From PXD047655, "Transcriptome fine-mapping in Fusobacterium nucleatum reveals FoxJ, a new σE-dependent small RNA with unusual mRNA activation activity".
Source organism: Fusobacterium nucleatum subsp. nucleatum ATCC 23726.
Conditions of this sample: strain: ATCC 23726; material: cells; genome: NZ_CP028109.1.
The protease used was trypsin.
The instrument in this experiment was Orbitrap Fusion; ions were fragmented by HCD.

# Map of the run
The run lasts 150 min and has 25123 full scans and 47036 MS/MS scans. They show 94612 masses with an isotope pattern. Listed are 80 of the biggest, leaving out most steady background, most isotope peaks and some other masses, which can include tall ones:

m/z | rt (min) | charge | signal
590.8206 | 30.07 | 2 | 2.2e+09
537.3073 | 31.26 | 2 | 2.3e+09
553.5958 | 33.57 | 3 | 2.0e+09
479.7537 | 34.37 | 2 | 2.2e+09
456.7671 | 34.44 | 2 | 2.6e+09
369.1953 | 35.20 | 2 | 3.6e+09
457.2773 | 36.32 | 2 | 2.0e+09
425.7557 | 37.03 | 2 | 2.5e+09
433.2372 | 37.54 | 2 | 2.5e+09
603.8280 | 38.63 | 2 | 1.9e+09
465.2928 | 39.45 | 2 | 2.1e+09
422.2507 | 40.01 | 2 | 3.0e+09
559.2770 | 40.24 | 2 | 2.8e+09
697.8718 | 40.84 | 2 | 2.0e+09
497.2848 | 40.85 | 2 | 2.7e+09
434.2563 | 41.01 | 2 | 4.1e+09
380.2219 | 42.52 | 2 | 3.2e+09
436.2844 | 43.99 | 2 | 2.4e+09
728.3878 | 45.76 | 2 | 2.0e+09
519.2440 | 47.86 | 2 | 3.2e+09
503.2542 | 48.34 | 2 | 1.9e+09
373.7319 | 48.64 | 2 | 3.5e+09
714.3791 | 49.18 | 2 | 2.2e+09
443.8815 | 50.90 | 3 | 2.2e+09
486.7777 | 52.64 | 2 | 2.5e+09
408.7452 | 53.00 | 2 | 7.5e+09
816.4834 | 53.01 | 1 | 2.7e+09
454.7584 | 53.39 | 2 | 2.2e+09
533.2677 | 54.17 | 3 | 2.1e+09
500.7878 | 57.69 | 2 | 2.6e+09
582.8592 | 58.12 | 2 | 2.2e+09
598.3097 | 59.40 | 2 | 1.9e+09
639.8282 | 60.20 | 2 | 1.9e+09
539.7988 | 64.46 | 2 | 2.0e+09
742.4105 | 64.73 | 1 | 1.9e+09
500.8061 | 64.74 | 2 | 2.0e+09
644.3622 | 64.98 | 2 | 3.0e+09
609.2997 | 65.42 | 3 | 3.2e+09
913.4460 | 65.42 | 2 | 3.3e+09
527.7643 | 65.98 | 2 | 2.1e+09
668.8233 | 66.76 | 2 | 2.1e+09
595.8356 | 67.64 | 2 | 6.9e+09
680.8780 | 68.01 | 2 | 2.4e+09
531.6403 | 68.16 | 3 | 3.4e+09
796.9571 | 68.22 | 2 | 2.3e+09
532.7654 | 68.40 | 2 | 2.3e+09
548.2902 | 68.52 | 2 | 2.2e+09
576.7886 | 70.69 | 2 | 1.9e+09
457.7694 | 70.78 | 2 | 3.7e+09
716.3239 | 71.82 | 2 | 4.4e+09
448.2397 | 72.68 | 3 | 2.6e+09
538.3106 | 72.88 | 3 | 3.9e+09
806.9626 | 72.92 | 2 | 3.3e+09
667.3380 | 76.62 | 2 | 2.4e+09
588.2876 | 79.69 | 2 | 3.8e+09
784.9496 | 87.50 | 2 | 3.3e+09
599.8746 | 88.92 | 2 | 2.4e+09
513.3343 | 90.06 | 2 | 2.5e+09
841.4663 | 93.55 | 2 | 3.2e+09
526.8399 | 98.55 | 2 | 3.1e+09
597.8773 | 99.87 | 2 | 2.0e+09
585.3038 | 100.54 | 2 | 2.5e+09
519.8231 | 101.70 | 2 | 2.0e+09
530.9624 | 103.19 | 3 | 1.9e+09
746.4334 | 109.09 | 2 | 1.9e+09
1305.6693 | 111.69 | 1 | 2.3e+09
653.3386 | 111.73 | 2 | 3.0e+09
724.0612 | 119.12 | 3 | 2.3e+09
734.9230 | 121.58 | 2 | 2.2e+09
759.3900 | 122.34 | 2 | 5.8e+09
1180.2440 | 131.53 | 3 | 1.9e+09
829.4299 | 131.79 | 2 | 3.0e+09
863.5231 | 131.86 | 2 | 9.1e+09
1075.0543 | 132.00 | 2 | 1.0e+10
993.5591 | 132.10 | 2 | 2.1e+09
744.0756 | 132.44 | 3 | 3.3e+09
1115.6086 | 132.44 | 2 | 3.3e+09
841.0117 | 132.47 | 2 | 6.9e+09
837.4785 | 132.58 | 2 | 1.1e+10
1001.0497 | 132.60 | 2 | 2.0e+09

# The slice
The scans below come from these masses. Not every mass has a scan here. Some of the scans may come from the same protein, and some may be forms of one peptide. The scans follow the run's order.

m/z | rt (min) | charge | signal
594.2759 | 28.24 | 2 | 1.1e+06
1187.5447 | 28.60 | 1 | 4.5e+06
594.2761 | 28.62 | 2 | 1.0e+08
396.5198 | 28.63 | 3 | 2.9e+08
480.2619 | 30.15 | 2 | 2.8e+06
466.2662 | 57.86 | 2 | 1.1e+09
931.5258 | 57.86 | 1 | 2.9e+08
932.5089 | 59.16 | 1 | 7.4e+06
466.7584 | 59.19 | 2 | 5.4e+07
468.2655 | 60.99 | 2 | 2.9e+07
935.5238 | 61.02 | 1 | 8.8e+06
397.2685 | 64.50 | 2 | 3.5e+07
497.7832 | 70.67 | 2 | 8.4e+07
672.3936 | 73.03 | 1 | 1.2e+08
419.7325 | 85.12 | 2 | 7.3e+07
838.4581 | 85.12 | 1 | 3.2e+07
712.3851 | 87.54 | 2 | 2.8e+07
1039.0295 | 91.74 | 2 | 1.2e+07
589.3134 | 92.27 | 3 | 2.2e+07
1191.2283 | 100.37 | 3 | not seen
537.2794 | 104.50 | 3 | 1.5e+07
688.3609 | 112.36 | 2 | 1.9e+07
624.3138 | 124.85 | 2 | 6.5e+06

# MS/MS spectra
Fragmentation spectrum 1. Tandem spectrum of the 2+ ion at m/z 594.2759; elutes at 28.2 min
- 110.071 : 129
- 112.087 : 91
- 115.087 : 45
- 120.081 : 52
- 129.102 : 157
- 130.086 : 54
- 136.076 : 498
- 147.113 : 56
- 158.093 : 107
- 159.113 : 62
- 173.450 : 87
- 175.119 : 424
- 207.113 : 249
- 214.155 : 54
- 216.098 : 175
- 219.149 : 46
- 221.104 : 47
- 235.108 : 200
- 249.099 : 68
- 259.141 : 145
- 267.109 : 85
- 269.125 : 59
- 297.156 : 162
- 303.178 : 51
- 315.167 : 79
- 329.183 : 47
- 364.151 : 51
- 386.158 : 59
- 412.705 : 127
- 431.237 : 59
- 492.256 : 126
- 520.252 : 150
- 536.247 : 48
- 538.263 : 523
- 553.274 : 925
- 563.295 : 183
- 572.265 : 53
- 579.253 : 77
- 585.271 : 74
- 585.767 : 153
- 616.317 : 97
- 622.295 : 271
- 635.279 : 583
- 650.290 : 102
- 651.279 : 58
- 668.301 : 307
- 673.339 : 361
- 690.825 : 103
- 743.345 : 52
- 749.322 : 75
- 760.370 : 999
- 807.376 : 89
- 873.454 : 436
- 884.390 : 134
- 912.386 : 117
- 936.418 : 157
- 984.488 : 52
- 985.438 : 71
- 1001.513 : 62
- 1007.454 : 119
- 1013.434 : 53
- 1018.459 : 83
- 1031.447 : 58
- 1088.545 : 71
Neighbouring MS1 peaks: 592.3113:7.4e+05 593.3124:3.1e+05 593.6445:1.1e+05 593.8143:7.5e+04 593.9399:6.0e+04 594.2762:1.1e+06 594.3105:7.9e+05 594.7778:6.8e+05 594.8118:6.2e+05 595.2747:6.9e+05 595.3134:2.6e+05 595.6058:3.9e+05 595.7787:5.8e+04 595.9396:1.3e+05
Match: YAERN(deam)GGYTR (0.99)
Protein: Large ribosomal subunit protein bL17 (rplQ, Q8RE45)
Identified fragments:
  112.087 imm(R-NH3)
  136.076 imm(Y)
  158.093 y1-NH3
  175.119 y1
  207.113 a2
  235.108 b2
  259.141 y2-NH3
  364.151 b3
  412.705 y7++
  492.256 a4
  520.252 b4
  536.247 y5-NH3
  553.274 y5
  585.271 parent-H2O++
  585.767 parent-NH3++
  635.279 b5
  650.290 y6-H2O
  651.279 y6-NH3
  668.301 y6
  749.322 b7
  807.376 y7-NH3
  884.390 a8
  912.386 b8
  936.418 y8-NH3
  985.438 a9
  1007.454 y9-NH3
  1013.434 b9

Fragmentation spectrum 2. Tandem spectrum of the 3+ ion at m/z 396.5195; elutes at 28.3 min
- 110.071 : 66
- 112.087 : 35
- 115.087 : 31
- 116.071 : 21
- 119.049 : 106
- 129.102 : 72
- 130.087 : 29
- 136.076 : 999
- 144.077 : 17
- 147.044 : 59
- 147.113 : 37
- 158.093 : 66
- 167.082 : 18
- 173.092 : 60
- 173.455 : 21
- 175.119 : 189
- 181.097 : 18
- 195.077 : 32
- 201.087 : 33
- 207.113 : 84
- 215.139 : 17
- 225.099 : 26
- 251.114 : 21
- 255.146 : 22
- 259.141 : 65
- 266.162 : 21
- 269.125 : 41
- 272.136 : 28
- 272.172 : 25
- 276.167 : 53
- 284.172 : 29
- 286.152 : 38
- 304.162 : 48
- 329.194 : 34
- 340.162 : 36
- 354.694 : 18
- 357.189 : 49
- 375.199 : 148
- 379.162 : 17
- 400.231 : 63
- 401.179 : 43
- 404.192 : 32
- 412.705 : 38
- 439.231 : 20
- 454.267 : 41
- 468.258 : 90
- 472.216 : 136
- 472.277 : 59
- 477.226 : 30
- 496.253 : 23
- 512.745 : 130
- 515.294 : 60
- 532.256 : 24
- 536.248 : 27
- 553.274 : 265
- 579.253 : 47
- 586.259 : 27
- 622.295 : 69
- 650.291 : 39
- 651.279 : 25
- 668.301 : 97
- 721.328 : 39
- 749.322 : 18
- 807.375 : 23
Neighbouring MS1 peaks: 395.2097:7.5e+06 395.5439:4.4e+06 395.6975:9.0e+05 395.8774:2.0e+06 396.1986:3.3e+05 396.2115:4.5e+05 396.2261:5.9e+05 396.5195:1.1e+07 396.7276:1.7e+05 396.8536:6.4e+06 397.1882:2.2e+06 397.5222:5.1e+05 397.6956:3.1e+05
Same neutral mass as scan 1, at another charge and at about the same time. The peaks in common include that scan's b7, y1, y5, y6 and y7++.
Match: YAERN(deam)GGYTR (0.99)
Protein: Large ribosomal subunit protein bL17 (rplQ, Q8RE45)
Identified fragments:
  112.087 imm(R-NH3)
  136.076 imm(Y)
  158.093 y1-NH3
  173.092 internal AE-CO
  175.119 y1
  201.087 internal AE
  207.113 a2
  259.141 y2-NH3
  272.136 internal RN(deam)
  276.167 y2
  286.152 internal ER
  357.189 internal AER
  379.162 internal GGYT
  401.179 internal ERN(deam)
  404.192 y7-NH3++
  412.705 y7++
  439.231 y3
  472.216 internal AERN(deam)
  477.226 y8++
  496.253 y4
  512.745 y9++
  536.248 y5-NH3
  553.274 y5
  650.291 y6-H2O
  651.279 y6-NH3
  668.301 y6
  721.328 a7
  749.322 b7
  807.375 y7-NH3

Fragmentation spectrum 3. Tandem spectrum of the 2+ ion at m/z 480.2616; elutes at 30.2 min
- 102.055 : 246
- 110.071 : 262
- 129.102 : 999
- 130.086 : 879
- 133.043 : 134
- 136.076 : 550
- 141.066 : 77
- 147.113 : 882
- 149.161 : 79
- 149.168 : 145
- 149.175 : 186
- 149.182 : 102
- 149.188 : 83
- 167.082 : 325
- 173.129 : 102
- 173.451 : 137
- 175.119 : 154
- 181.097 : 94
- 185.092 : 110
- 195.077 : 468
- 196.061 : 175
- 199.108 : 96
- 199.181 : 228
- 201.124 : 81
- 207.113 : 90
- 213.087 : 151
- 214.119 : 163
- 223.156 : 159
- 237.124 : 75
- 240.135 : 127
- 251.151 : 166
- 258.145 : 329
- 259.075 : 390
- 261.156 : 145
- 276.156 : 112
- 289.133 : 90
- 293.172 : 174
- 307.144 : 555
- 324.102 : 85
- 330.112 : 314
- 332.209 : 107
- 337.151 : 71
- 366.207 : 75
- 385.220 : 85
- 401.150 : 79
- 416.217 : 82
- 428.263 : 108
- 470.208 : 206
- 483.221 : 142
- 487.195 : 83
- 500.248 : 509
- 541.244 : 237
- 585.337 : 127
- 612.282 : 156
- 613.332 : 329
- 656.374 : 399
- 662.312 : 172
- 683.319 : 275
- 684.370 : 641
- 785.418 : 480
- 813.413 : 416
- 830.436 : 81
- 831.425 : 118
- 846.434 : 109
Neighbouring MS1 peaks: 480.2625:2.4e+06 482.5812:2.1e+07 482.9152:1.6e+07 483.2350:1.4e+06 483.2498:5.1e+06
Match: IDRDLAEK (0.99)
Protein: Dephospho-CoA kinase (coaE, D5RF04)
Identified fragments:
  102.055 imm(E)
  129.102 y1-H2O
  130.086 y1-NH3
  147.113 y1
  201.124 a2
  258.145 y2-H2O
  276.156 y2
  366.207 y6++
  385.220 b3
  483.221 b4-NH3
  500.248 b4
  585.337 a5
  613.332 b5
  656.374 a6
  684.370 b6
  785.418 a7
  813.413 b7
  846.434 y7

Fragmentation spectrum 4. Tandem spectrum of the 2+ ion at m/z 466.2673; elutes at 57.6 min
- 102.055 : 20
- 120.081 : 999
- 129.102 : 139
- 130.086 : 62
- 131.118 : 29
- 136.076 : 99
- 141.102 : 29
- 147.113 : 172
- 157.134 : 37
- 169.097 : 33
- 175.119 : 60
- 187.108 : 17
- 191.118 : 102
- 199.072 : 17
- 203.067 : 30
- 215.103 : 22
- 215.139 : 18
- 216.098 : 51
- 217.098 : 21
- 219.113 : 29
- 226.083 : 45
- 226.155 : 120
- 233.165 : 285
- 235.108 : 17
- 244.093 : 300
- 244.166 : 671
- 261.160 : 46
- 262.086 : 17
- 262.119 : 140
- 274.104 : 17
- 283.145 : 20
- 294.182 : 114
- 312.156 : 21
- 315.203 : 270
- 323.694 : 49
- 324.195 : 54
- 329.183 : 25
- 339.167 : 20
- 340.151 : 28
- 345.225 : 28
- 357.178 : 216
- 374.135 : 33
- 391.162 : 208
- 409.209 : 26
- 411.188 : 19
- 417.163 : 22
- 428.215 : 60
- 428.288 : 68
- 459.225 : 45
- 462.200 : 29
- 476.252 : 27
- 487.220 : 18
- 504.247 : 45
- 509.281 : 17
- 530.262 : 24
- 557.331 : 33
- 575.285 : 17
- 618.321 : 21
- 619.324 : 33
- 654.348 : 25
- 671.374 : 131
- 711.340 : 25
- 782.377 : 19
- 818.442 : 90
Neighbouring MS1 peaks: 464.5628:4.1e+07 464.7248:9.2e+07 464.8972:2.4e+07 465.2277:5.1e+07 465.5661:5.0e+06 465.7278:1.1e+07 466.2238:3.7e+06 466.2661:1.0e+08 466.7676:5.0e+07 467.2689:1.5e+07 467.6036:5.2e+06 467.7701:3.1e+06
Match: IFNEIAPK (0.99)
Protein: Large ribosomal subunit protein bL17 (rplQ, Q8RE45)
Identified fragments:
  102.055 imm(E)
  120.081 imm(F)
  129.102 y1-H2O
  130.086 y1-NH3
  141.102 internal AP-CO
  147.113 y1
  169.097 internal AP
  216.098 internal NE-CO
  226.083 internal NE-H2O
  226.155 y2-H2O
  233.165 a2
  244.093 internal NE
  244.166 y2
  261.160 b2
  262.119 internal FN
  315.203 y3
  339.167 internal NEI-H2O
  357.178 internal NEI
  391.162 internal FNE
  428.215 internal NEIA
  428.288 y4
  476.252 a4
  487.220 b4-NH3
  504.247 b4
  557.331 y5
  654.348 y6-NH3
  671.374 y6
  818.442 y7

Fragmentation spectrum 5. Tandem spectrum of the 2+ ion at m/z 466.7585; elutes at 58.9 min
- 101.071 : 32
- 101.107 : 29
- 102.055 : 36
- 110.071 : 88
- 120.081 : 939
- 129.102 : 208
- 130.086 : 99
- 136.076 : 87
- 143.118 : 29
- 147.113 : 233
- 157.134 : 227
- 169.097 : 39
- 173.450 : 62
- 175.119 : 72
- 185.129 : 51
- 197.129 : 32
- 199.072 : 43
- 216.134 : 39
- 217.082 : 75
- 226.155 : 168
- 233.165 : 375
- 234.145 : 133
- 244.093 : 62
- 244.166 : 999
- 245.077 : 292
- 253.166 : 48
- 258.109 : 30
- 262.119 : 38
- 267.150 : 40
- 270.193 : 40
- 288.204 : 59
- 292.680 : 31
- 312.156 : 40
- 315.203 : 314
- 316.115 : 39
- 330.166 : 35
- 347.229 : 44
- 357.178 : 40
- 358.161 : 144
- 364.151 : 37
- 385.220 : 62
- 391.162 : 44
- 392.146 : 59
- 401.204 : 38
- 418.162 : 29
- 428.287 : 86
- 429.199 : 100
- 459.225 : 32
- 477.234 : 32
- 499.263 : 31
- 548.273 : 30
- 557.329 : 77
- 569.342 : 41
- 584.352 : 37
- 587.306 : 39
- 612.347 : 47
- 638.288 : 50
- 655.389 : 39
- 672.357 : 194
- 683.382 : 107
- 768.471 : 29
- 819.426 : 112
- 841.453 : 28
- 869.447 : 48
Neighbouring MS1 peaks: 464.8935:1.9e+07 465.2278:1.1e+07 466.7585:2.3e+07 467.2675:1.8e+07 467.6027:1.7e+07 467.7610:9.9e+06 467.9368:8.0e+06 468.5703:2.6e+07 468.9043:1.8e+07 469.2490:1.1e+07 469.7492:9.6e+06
Against scan 4, this peptide measures about 0.98 Da heavier. The peaks in common include that scan's y1, y2, y3, y4 and y5. Shifted by that mass: that scan's y6 to 672.357, y7 to 819.426.
Match: IFN(deam)EIAPK (0.99)
Protein: Large ribosomal subunit protein bL17 (rplQ, Q8RE45)
Identified fragments:
  101.107 imm(K)
  102.055 imm(E)
  120.081 imm(F)
  129.102 y1-H2O
  130.086 y1-NH3
  147.113 y1
  157.134 internal IA-CO
  169.097 internal AP
  185.129 internal IA
  217.082 internal N(deam)E-CO
  226.155 y2-H2O
  233.165 a2
  244.166 y2
  245.077 internal N(deam)E
  315.203 y3
  358.161 internal N(deam)EI
  392.146 internal FN(deam)E
  428.287 y4
  429.199 internal N(deam)EIA
  557.329 y5
  672.357 y6
  819.426 y7

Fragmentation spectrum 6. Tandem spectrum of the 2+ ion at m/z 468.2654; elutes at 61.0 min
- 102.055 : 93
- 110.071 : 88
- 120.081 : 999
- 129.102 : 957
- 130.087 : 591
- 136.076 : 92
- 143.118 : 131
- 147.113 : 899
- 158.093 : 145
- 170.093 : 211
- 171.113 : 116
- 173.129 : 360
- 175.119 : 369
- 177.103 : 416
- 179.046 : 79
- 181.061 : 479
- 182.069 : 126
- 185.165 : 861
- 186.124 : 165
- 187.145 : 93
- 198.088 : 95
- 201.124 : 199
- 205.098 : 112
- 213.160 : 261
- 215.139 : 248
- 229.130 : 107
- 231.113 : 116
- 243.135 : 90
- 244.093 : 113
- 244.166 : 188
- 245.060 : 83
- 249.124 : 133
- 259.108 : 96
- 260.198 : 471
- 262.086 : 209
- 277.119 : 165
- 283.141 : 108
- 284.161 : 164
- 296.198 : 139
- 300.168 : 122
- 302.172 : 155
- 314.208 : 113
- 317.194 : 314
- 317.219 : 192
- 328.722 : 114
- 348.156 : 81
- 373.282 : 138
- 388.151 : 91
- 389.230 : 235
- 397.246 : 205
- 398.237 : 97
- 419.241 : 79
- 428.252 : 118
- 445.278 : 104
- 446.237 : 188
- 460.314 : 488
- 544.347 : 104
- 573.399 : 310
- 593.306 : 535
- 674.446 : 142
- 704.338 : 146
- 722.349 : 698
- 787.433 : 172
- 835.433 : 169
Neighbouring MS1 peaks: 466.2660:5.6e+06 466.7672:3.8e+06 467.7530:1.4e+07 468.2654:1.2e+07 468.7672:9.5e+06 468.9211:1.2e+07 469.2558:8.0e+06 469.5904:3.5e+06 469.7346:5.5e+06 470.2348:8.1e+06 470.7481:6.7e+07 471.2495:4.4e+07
Match: NM(ox)TISLIK (0.99)
Protein: Large ribosomal subunit protein bL17 (rplQ, Q8RE45)
Identified fragments:
  129.102 y1-H2O
  130.087 y1-NH3
  147.113 y1
  198.088 b2-CH4SO
  245.060 b2-NH3
  260.198 y2
  262.086 b2
  284.161 internal TIS-H2O
  296.198 internal ISL-H2O
  302.172 internal TIS
  314.208 internal ISL
  328.722 y6-H2O++
  373.282 y3
  460.314 y4
  573.399 y5
  674.446 y6
Probable co-eluting peptide: VLEFEAAR (2+, m/z 467.75): y1 175.119, b2 213.160, y3 317.194, y4 446.237, y5 593.306, y6 722.349, y7 835.433

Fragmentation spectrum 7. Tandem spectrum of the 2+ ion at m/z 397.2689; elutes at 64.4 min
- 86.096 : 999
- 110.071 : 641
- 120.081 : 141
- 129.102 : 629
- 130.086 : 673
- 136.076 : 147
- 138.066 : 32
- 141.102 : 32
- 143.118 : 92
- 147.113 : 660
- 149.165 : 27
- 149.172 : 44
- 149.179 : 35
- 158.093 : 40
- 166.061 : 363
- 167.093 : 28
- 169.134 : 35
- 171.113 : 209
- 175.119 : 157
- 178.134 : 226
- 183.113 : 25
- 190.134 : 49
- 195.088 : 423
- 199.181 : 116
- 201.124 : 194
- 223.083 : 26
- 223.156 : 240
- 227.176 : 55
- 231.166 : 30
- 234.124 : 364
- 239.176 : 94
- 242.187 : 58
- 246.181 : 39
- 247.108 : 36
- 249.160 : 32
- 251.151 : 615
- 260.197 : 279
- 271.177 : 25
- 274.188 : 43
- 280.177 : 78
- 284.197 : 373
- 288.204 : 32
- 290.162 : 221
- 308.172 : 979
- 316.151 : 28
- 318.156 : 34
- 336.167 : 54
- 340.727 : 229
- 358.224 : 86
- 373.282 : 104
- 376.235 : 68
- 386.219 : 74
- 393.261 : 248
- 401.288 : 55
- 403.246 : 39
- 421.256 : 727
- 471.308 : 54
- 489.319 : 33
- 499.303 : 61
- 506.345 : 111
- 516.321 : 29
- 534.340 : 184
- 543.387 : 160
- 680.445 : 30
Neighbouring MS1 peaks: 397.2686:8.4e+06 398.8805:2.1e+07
Match: VALHILK (0.90)
Protein: IS110 family transposase (EII28_10415, A0A3P1VP11)
Identified fragments:
  86.096 imm(L/I)
  110.071 imm(H)
  129.102 y1-H2O
  130.086 y1-NH3
  143.118 a2
  147.113 y1
  171.113 b2
  199.181 internal IL-CO
  223.156 internal LH-CO
  227.176 internal IL
  242.187 y2-H2O
  251.151 internal LH
  260.197 y2
  284.197 b3
  373.282 y3
  393.261 a4
  403.246 b4-H2O
  421.256 b4
  506.345 a5
  534.340 b5

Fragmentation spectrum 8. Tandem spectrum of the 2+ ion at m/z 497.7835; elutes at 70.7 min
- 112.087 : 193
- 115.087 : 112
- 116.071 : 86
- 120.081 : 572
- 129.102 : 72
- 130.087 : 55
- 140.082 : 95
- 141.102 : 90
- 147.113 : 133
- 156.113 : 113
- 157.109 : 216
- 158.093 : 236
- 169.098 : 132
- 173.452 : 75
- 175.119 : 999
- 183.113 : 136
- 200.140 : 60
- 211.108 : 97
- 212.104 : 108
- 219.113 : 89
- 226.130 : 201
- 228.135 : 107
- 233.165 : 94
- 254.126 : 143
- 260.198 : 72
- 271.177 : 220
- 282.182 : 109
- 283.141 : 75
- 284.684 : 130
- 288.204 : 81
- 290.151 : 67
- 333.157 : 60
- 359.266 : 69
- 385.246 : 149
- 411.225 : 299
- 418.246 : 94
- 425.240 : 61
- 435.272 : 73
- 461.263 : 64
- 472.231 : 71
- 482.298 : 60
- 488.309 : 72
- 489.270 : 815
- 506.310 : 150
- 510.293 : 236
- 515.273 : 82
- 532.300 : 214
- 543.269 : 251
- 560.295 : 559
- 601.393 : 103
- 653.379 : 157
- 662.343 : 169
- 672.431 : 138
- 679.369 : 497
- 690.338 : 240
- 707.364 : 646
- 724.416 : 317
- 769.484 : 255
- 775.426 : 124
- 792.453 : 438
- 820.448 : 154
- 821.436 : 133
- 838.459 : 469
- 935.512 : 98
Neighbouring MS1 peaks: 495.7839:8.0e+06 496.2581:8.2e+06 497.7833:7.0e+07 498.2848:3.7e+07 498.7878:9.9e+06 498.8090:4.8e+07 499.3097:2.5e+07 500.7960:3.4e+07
Match: RNAFAFLR (0.99)
Protein: Large ribosomal subunit protein bL17 (rplQ, Q8RE45)
Identified fragments:
  112.087 imm(R-NH3)
  120.081 imm(F)
  157.109 y1-H2O
  158.093 y1-NH3
  175.119 y1
  219.113 internal AF
  254.126 b2-NH3
  271.177 y2-NH3
  288.204 y2
  290.151 internal AFA
  333.157 internal NAF
  418.246 y3-NH3
  435.272 y3
  472.231 b4-NH3
  489.270 parent-NH3++
  506.310 y4
  532.300 a5
  543.269 b5-NH3
  560.295 b5
  653.379 y5
  679.369 a6
  690.338 b6-NH3
  707.364 b6
  724.416 y6
  792.453 a7
  820.448 b7
  821.436 y7-NH3
  838.459 y7

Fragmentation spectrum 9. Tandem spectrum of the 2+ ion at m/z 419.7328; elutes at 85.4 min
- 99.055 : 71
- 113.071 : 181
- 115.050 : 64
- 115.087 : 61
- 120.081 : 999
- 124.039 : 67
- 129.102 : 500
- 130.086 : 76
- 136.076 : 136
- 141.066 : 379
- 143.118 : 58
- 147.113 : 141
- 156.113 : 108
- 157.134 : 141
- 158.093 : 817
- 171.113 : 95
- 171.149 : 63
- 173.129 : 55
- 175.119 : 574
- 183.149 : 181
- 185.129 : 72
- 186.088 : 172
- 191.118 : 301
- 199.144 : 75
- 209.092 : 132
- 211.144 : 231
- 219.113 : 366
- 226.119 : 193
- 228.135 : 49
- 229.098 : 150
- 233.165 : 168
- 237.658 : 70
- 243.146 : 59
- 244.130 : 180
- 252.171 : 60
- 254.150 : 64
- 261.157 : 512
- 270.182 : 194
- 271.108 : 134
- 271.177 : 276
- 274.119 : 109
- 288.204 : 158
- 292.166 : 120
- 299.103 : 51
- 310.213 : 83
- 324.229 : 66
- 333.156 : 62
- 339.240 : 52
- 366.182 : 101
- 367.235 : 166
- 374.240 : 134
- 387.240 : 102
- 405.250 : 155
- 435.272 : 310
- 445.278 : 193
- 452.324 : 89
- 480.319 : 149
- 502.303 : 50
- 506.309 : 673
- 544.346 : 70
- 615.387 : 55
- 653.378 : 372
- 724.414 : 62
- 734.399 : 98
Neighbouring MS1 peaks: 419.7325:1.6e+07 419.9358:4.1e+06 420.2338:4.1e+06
Relative to scan 8, the neutral mass is about 156.10 Da lighter. Recurring here: that scan's y1, y2, y3, y4, y5 and y6.
Match: NAFAFLR (0.99)
Protein: Large ribosomal subunit protein bL17 (rplQ, Q8RE45)
Identified fragments:
  120.081 imm(F)
  158.093 a2
  175.119 y1
  186.088 b2
  271.177 y2-NH3
  288.204 y2
  333.156 b3
  366.182 internal FAF
  435.272 y3
  506.309 y4
  653.378 y5
  724.414 y6

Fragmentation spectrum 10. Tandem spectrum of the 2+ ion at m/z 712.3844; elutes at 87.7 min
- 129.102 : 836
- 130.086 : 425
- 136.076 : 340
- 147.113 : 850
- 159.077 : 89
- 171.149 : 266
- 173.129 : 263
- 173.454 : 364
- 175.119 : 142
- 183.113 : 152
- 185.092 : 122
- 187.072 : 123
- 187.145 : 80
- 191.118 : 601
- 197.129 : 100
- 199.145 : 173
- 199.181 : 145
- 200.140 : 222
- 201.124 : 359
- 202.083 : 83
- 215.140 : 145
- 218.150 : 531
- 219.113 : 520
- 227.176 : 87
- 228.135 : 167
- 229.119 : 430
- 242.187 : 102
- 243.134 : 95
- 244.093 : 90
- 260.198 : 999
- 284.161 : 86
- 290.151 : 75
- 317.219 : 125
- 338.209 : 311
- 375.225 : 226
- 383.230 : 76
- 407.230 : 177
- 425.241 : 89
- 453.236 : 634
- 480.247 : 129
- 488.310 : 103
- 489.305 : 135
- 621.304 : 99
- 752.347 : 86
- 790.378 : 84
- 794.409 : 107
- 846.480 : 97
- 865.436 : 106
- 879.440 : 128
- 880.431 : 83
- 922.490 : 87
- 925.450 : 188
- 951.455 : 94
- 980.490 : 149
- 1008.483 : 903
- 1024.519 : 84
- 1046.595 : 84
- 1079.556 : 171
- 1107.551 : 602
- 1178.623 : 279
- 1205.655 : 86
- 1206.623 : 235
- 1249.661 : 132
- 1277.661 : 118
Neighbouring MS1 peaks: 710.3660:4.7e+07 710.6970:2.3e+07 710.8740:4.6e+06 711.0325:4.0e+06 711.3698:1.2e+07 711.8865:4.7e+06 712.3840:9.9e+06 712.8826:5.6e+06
Match: FAFLRDEEVVAK (0.99)
Protein: Large ribosomal subunit protein bL17 (rplQ, Q8RE45)
Identified fragments:
  129.102 y1-H2O
  130.086 y1-NH3
  147.113 y1
  191.118 a2
  200.140 y2-H2O
  201.124 y2-NH3
  218.150 y2
  219.113 b2
  317.219 y3
  879.440 b7
  980.490 a8
  1008.483 b8
  1079.556 a9
  1107.551 b9
  1178.623 a10
  1205.655 y10
  1206.623 b10
  1249.661 a11
  1277.661 b11

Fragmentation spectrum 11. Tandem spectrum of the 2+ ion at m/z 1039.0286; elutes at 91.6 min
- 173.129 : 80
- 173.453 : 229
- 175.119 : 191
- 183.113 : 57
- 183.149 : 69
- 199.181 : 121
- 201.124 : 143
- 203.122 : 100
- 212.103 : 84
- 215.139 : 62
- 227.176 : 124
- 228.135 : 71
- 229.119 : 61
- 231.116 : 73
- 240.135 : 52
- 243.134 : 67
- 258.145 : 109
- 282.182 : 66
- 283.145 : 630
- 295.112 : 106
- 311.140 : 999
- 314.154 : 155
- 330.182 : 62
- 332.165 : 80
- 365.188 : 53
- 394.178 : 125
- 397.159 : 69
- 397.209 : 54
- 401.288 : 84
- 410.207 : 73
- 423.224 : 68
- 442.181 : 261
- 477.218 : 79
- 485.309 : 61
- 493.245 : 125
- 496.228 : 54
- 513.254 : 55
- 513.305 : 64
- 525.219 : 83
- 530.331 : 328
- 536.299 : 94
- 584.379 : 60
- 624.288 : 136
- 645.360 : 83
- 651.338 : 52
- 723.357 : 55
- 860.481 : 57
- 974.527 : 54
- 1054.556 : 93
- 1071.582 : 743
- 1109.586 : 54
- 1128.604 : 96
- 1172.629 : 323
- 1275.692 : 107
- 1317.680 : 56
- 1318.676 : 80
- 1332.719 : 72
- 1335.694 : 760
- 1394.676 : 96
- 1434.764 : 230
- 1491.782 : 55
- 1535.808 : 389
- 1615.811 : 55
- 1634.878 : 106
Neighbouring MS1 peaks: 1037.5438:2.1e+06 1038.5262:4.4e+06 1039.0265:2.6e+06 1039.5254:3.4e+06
Match: FYMVTVYTPNSKDELLR as its M+1 isotope (0.90)
Protein: Exodeoxyribonuclease III (xth, D5RE30)
Identified fragments:
  173.129 internal VT-CO
  175.119 y1
  183.113 internal VT-H2O
  199.181 internal LL-CO
  201.124 internal VT
  203.122 internal MV-CO
  212.103 internal PN
  215.139 internal EL-CO
  227.176 internal LL
  231.116 internal MV
  243.134 internal EL
  283.145 a2
  295.112 internal YM
  311.140 b2
  314.154 internal MVT-H2O
  332.165 internal MVT
  394.178 internal YMV
  401.288 y3
  442.181 b3
  513.305 y4-NH3
  530.331 y4
  536.299 y9++
  624.288 b5-H2O
  645.360 y5
  723.357 b6-H2O
  860.481 y7
  974.527 y8
  1054.556 y9-NH3
  1071.582 y9
  1172.629 y10
  1317.680 y11-H2O
  1318.676 y11-NH3
  1335.694 y11
  1434.764 y12
  1535.808 y13
  1634.878 y14

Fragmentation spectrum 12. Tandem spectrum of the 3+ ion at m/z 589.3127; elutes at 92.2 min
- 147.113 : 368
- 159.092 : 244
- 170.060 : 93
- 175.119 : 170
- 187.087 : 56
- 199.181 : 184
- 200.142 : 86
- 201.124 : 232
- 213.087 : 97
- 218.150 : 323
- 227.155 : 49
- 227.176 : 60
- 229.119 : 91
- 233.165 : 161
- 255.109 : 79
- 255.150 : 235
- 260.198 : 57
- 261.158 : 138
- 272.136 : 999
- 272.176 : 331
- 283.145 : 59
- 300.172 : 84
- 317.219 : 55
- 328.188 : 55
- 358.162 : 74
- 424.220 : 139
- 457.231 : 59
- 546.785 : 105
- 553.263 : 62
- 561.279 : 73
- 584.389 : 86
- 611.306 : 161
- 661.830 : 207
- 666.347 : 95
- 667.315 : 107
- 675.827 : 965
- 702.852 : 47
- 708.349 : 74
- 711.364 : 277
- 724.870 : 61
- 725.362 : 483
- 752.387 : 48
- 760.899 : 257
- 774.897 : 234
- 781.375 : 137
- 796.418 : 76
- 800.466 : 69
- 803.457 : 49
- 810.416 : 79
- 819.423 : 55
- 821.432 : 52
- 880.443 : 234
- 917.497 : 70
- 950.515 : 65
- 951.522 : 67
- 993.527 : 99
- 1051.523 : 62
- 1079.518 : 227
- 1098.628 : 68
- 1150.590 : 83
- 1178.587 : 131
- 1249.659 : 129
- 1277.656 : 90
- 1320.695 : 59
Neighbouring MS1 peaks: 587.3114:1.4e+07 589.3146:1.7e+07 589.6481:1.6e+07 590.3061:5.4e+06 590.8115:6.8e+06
Against scan 10, the neutral mass is about 342.16 Da heavier. Shared peaks include that scan's y1, y2 and y3. Moved by the same mass: scan 10's b2 to 561.279 (b5 here).
Match: RN(deam)AFAFLRDEEVVAK (0.99)
Protein: Large ribosomal subunit protein bL17 (rplQ, Q8RE45)
Identified fragments:
  147.113 y1
  201.124 y2-NH3
  218.150 y2
  229.119 internal EV
  255.109 b2-NH3
  272.136 b2
  317.219 y3
  328.188 internal EVV
  358.162 internal EEV
  457.231 internal EEVV
  546.785 b9++
  561.279 b5
  611.306 b10++
  667.315 b11-NH3++
  675.827 b11++
  708.349 b6
  725.362 b12++
  774.897 b13++
  796.418 y14-H2O++
  810.416 b14++
  821.432 b7

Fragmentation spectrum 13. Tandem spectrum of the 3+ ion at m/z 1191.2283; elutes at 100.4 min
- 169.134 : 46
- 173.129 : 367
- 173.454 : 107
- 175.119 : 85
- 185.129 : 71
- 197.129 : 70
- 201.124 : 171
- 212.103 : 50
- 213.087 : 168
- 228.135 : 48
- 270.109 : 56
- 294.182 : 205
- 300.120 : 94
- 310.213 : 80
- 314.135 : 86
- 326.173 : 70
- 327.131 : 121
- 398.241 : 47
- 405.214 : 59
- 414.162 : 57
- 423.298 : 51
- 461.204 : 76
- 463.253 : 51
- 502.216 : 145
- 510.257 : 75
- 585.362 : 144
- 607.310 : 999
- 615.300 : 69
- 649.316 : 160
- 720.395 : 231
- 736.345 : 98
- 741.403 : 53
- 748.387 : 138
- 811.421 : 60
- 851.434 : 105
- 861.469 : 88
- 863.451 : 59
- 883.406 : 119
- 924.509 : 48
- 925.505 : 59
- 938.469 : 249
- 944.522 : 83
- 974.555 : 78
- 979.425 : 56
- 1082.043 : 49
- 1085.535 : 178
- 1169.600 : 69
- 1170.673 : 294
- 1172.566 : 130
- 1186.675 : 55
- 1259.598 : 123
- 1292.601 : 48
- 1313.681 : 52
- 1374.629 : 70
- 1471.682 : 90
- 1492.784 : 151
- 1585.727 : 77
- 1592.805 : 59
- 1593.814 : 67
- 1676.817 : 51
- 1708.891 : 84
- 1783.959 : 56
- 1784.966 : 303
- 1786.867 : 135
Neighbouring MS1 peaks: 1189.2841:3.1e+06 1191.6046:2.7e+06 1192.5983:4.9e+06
Match: unassigned

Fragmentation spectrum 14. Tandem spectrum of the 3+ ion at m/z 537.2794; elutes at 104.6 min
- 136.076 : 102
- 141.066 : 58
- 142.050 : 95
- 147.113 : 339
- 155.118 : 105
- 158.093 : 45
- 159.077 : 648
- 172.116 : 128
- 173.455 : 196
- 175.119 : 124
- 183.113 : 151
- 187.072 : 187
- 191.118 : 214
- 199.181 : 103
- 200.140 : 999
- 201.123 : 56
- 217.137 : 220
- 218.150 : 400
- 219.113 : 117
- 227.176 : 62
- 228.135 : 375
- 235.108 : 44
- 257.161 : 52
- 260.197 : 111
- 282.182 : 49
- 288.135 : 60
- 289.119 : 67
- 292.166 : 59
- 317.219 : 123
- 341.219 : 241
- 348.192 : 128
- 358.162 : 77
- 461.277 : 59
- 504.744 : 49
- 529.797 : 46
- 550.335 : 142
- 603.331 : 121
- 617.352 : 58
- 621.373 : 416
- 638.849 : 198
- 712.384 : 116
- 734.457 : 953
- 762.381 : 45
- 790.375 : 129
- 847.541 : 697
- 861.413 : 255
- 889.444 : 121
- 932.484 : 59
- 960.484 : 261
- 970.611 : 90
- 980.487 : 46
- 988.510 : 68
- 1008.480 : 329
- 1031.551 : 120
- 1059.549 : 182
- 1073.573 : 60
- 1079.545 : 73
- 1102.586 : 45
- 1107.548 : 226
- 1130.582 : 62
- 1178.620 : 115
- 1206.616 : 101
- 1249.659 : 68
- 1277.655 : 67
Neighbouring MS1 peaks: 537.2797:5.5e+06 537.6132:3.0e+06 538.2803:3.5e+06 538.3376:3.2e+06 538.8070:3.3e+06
Relative to scan 12, the neutral mass is about 156.10 Da lighter. The peaks in common include scan 12's y1, y2 and y3.
Match: N(deam)AFAFLRDEEVVAK (0.98)
Protein: Large ribosomal subunit protein bL17 (rplQ, Q8RE45)
Identified fragments:
  147.113 y1
  159.077 a2
  187.072 b2
  200.140 y2-H2O
  201.123 y2-NH3
  218.150 y2
  317.219 y3
  358.162 internal EEV
  529.797 y9++
  603.331 y10++
  638.849 y11++
  712.384 y12++

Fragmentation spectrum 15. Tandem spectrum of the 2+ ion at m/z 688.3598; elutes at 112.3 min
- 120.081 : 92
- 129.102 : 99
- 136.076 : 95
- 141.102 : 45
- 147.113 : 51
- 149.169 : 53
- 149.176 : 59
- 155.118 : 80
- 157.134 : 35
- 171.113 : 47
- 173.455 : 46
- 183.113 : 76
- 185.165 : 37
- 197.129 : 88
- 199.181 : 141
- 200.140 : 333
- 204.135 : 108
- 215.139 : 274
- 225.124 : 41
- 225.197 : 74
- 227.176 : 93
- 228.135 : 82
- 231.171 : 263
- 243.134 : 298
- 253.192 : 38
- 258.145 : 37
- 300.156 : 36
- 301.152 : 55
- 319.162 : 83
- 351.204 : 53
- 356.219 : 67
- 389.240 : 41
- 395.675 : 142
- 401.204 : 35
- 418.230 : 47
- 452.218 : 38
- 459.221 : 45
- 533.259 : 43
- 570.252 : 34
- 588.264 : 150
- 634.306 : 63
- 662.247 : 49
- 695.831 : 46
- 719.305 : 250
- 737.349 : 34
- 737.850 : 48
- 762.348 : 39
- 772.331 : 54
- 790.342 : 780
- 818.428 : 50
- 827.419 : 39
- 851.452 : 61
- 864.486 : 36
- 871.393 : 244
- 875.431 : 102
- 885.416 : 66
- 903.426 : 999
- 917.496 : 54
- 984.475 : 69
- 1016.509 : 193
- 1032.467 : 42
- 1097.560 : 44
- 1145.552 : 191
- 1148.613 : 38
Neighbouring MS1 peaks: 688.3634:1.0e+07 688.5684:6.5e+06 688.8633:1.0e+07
Match: KGDSAEMAIIELV (0.99)
Protein: Large ribosomal subunit protein bL17 (rplQ, Q8RE45)
Identified fragments:
  199.181 internal II-CO
  215.139 internal IE-CO
  225.124 internal IE-H2O
  227.176 internal II
  231.171 y2
  243.134 internal IE
  301.152 b3
  356.219 internal IIE
  395.675 b8++
  452.218 b9++
  459.221 b5
  570.252 b6-H2O
  588.264 b6
  719.305 b7
  762.348 a8
  772.331 b8-H2O
  790.342 b8
  875.431 a9
  885.416 b9-H2O
  903.426 b9
  917.496 y8
  1016.509 b10
  1145.552 b11

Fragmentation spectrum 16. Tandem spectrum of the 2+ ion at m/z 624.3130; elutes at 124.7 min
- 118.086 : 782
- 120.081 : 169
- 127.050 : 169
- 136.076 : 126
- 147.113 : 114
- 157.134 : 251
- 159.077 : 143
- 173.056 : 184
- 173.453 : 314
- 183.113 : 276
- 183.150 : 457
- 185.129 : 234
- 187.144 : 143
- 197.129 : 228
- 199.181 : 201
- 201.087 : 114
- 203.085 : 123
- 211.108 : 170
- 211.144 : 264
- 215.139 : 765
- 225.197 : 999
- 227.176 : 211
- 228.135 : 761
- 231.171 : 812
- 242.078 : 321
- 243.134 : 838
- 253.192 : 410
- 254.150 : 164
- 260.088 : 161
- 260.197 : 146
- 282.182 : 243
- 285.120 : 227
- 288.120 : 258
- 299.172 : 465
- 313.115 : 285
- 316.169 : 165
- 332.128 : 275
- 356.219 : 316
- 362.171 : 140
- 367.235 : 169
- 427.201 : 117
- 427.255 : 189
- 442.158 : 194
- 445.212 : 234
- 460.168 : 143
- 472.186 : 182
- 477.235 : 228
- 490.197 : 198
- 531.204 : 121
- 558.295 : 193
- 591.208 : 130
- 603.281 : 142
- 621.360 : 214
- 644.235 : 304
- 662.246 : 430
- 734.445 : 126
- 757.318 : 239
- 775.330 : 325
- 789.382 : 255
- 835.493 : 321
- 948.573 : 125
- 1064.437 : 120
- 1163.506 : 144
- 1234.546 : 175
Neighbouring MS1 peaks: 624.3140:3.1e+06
Relative to scan 15, this peptide measures about 128.09 Da lighter. Shared peaks include that scan's y2. Shifted by that mass: scan 15's b3 to 173.056 (b2 here), b6 to 460.168 (b5 here), b7 to 591.208 (b6 here), b8 to 662.246 (b7 here), b9 to 775.330 (b8 here).
Match: GDSAEMAIIELV (0.99)
Protein: Large ribosomal subunit protein bL17 (rplQ, Q8RE45)
Identified fragments:
  118.086 y1
  173.056 b2
  231.171 y2
  242.078 b3-H2O
  260.088 b3
  288.120 internal SAE
  313.115 b4-H2O
  316.169 internal MAI
  332.128 internal AEM
  356.219 internal IIE
  427.255 internal AIIE
  442.158 b5-H2O
  445.212 internal EMAI
  460.168 b5
  591.208 b6
  644.235 b7-H2O
  662.246 b7
  757.318 b8-H2O
  775.330 b8

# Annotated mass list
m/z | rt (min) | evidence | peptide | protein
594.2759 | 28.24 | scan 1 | YAERN(deam)GGYTR | rplQ
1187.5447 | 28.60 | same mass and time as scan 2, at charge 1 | YAERN(deam)GGYTR | rplQ
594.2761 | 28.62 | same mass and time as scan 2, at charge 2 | YAERN(deam)GGYTR | rplQ
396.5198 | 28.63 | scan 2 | YAERN(deam)GGYTR | rplQ
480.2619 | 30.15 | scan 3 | IDRDLAEK | coaE
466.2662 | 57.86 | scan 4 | IFNEIAPK | rplQ
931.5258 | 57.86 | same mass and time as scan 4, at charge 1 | IFNEIAPK | rplQ
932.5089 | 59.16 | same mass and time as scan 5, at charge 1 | IFN(deam)EIAPK | rplQ
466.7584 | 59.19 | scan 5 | IFN(deam)EIAPK | rplQ
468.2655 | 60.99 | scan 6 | NM(ox)TISLIK | rplQ
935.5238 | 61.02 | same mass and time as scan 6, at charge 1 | NM(ox)TISLIK | rplQ
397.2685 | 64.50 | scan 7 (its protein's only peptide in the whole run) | VALHILK | IS110 family transposase (A0A3P1VP11) (rests on one peptide)
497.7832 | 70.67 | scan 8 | RNAFAFLR | rplQ
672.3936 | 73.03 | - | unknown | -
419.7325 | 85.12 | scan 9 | NAFAFLR | rplQ
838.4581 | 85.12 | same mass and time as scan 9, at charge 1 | NAFAFLR | rplQ
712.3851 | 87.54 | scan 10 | FAFLRDEEVVAK | rplQ
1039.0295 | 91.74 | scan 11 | FYMVTVYTPNSKDELLR as its M+1 isotope | xth
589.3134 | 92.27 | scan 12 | RN(deam)AFAFLRDEEVVAK | rplQ
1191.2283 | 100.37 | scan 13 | unknown | -
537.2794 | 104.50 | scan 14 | N(deam)AFAFLRDEEVVAK | rplQ
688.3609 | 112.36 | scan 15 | KGDSAEMAIIELV | rplQ
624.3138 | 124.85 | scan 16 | GDSAEMAIIELV | rplQ

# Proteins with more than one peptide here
- Scans 1, 2, 4, 5, 6, 8, 9, 10, 12, 14, 15 and 16: 10 peptides of Large ribosomal subunit protein bL17 (rplQ, Q8RE45). These scans cover residues 23-30, 64-96 and 104-116 of its 116 residues.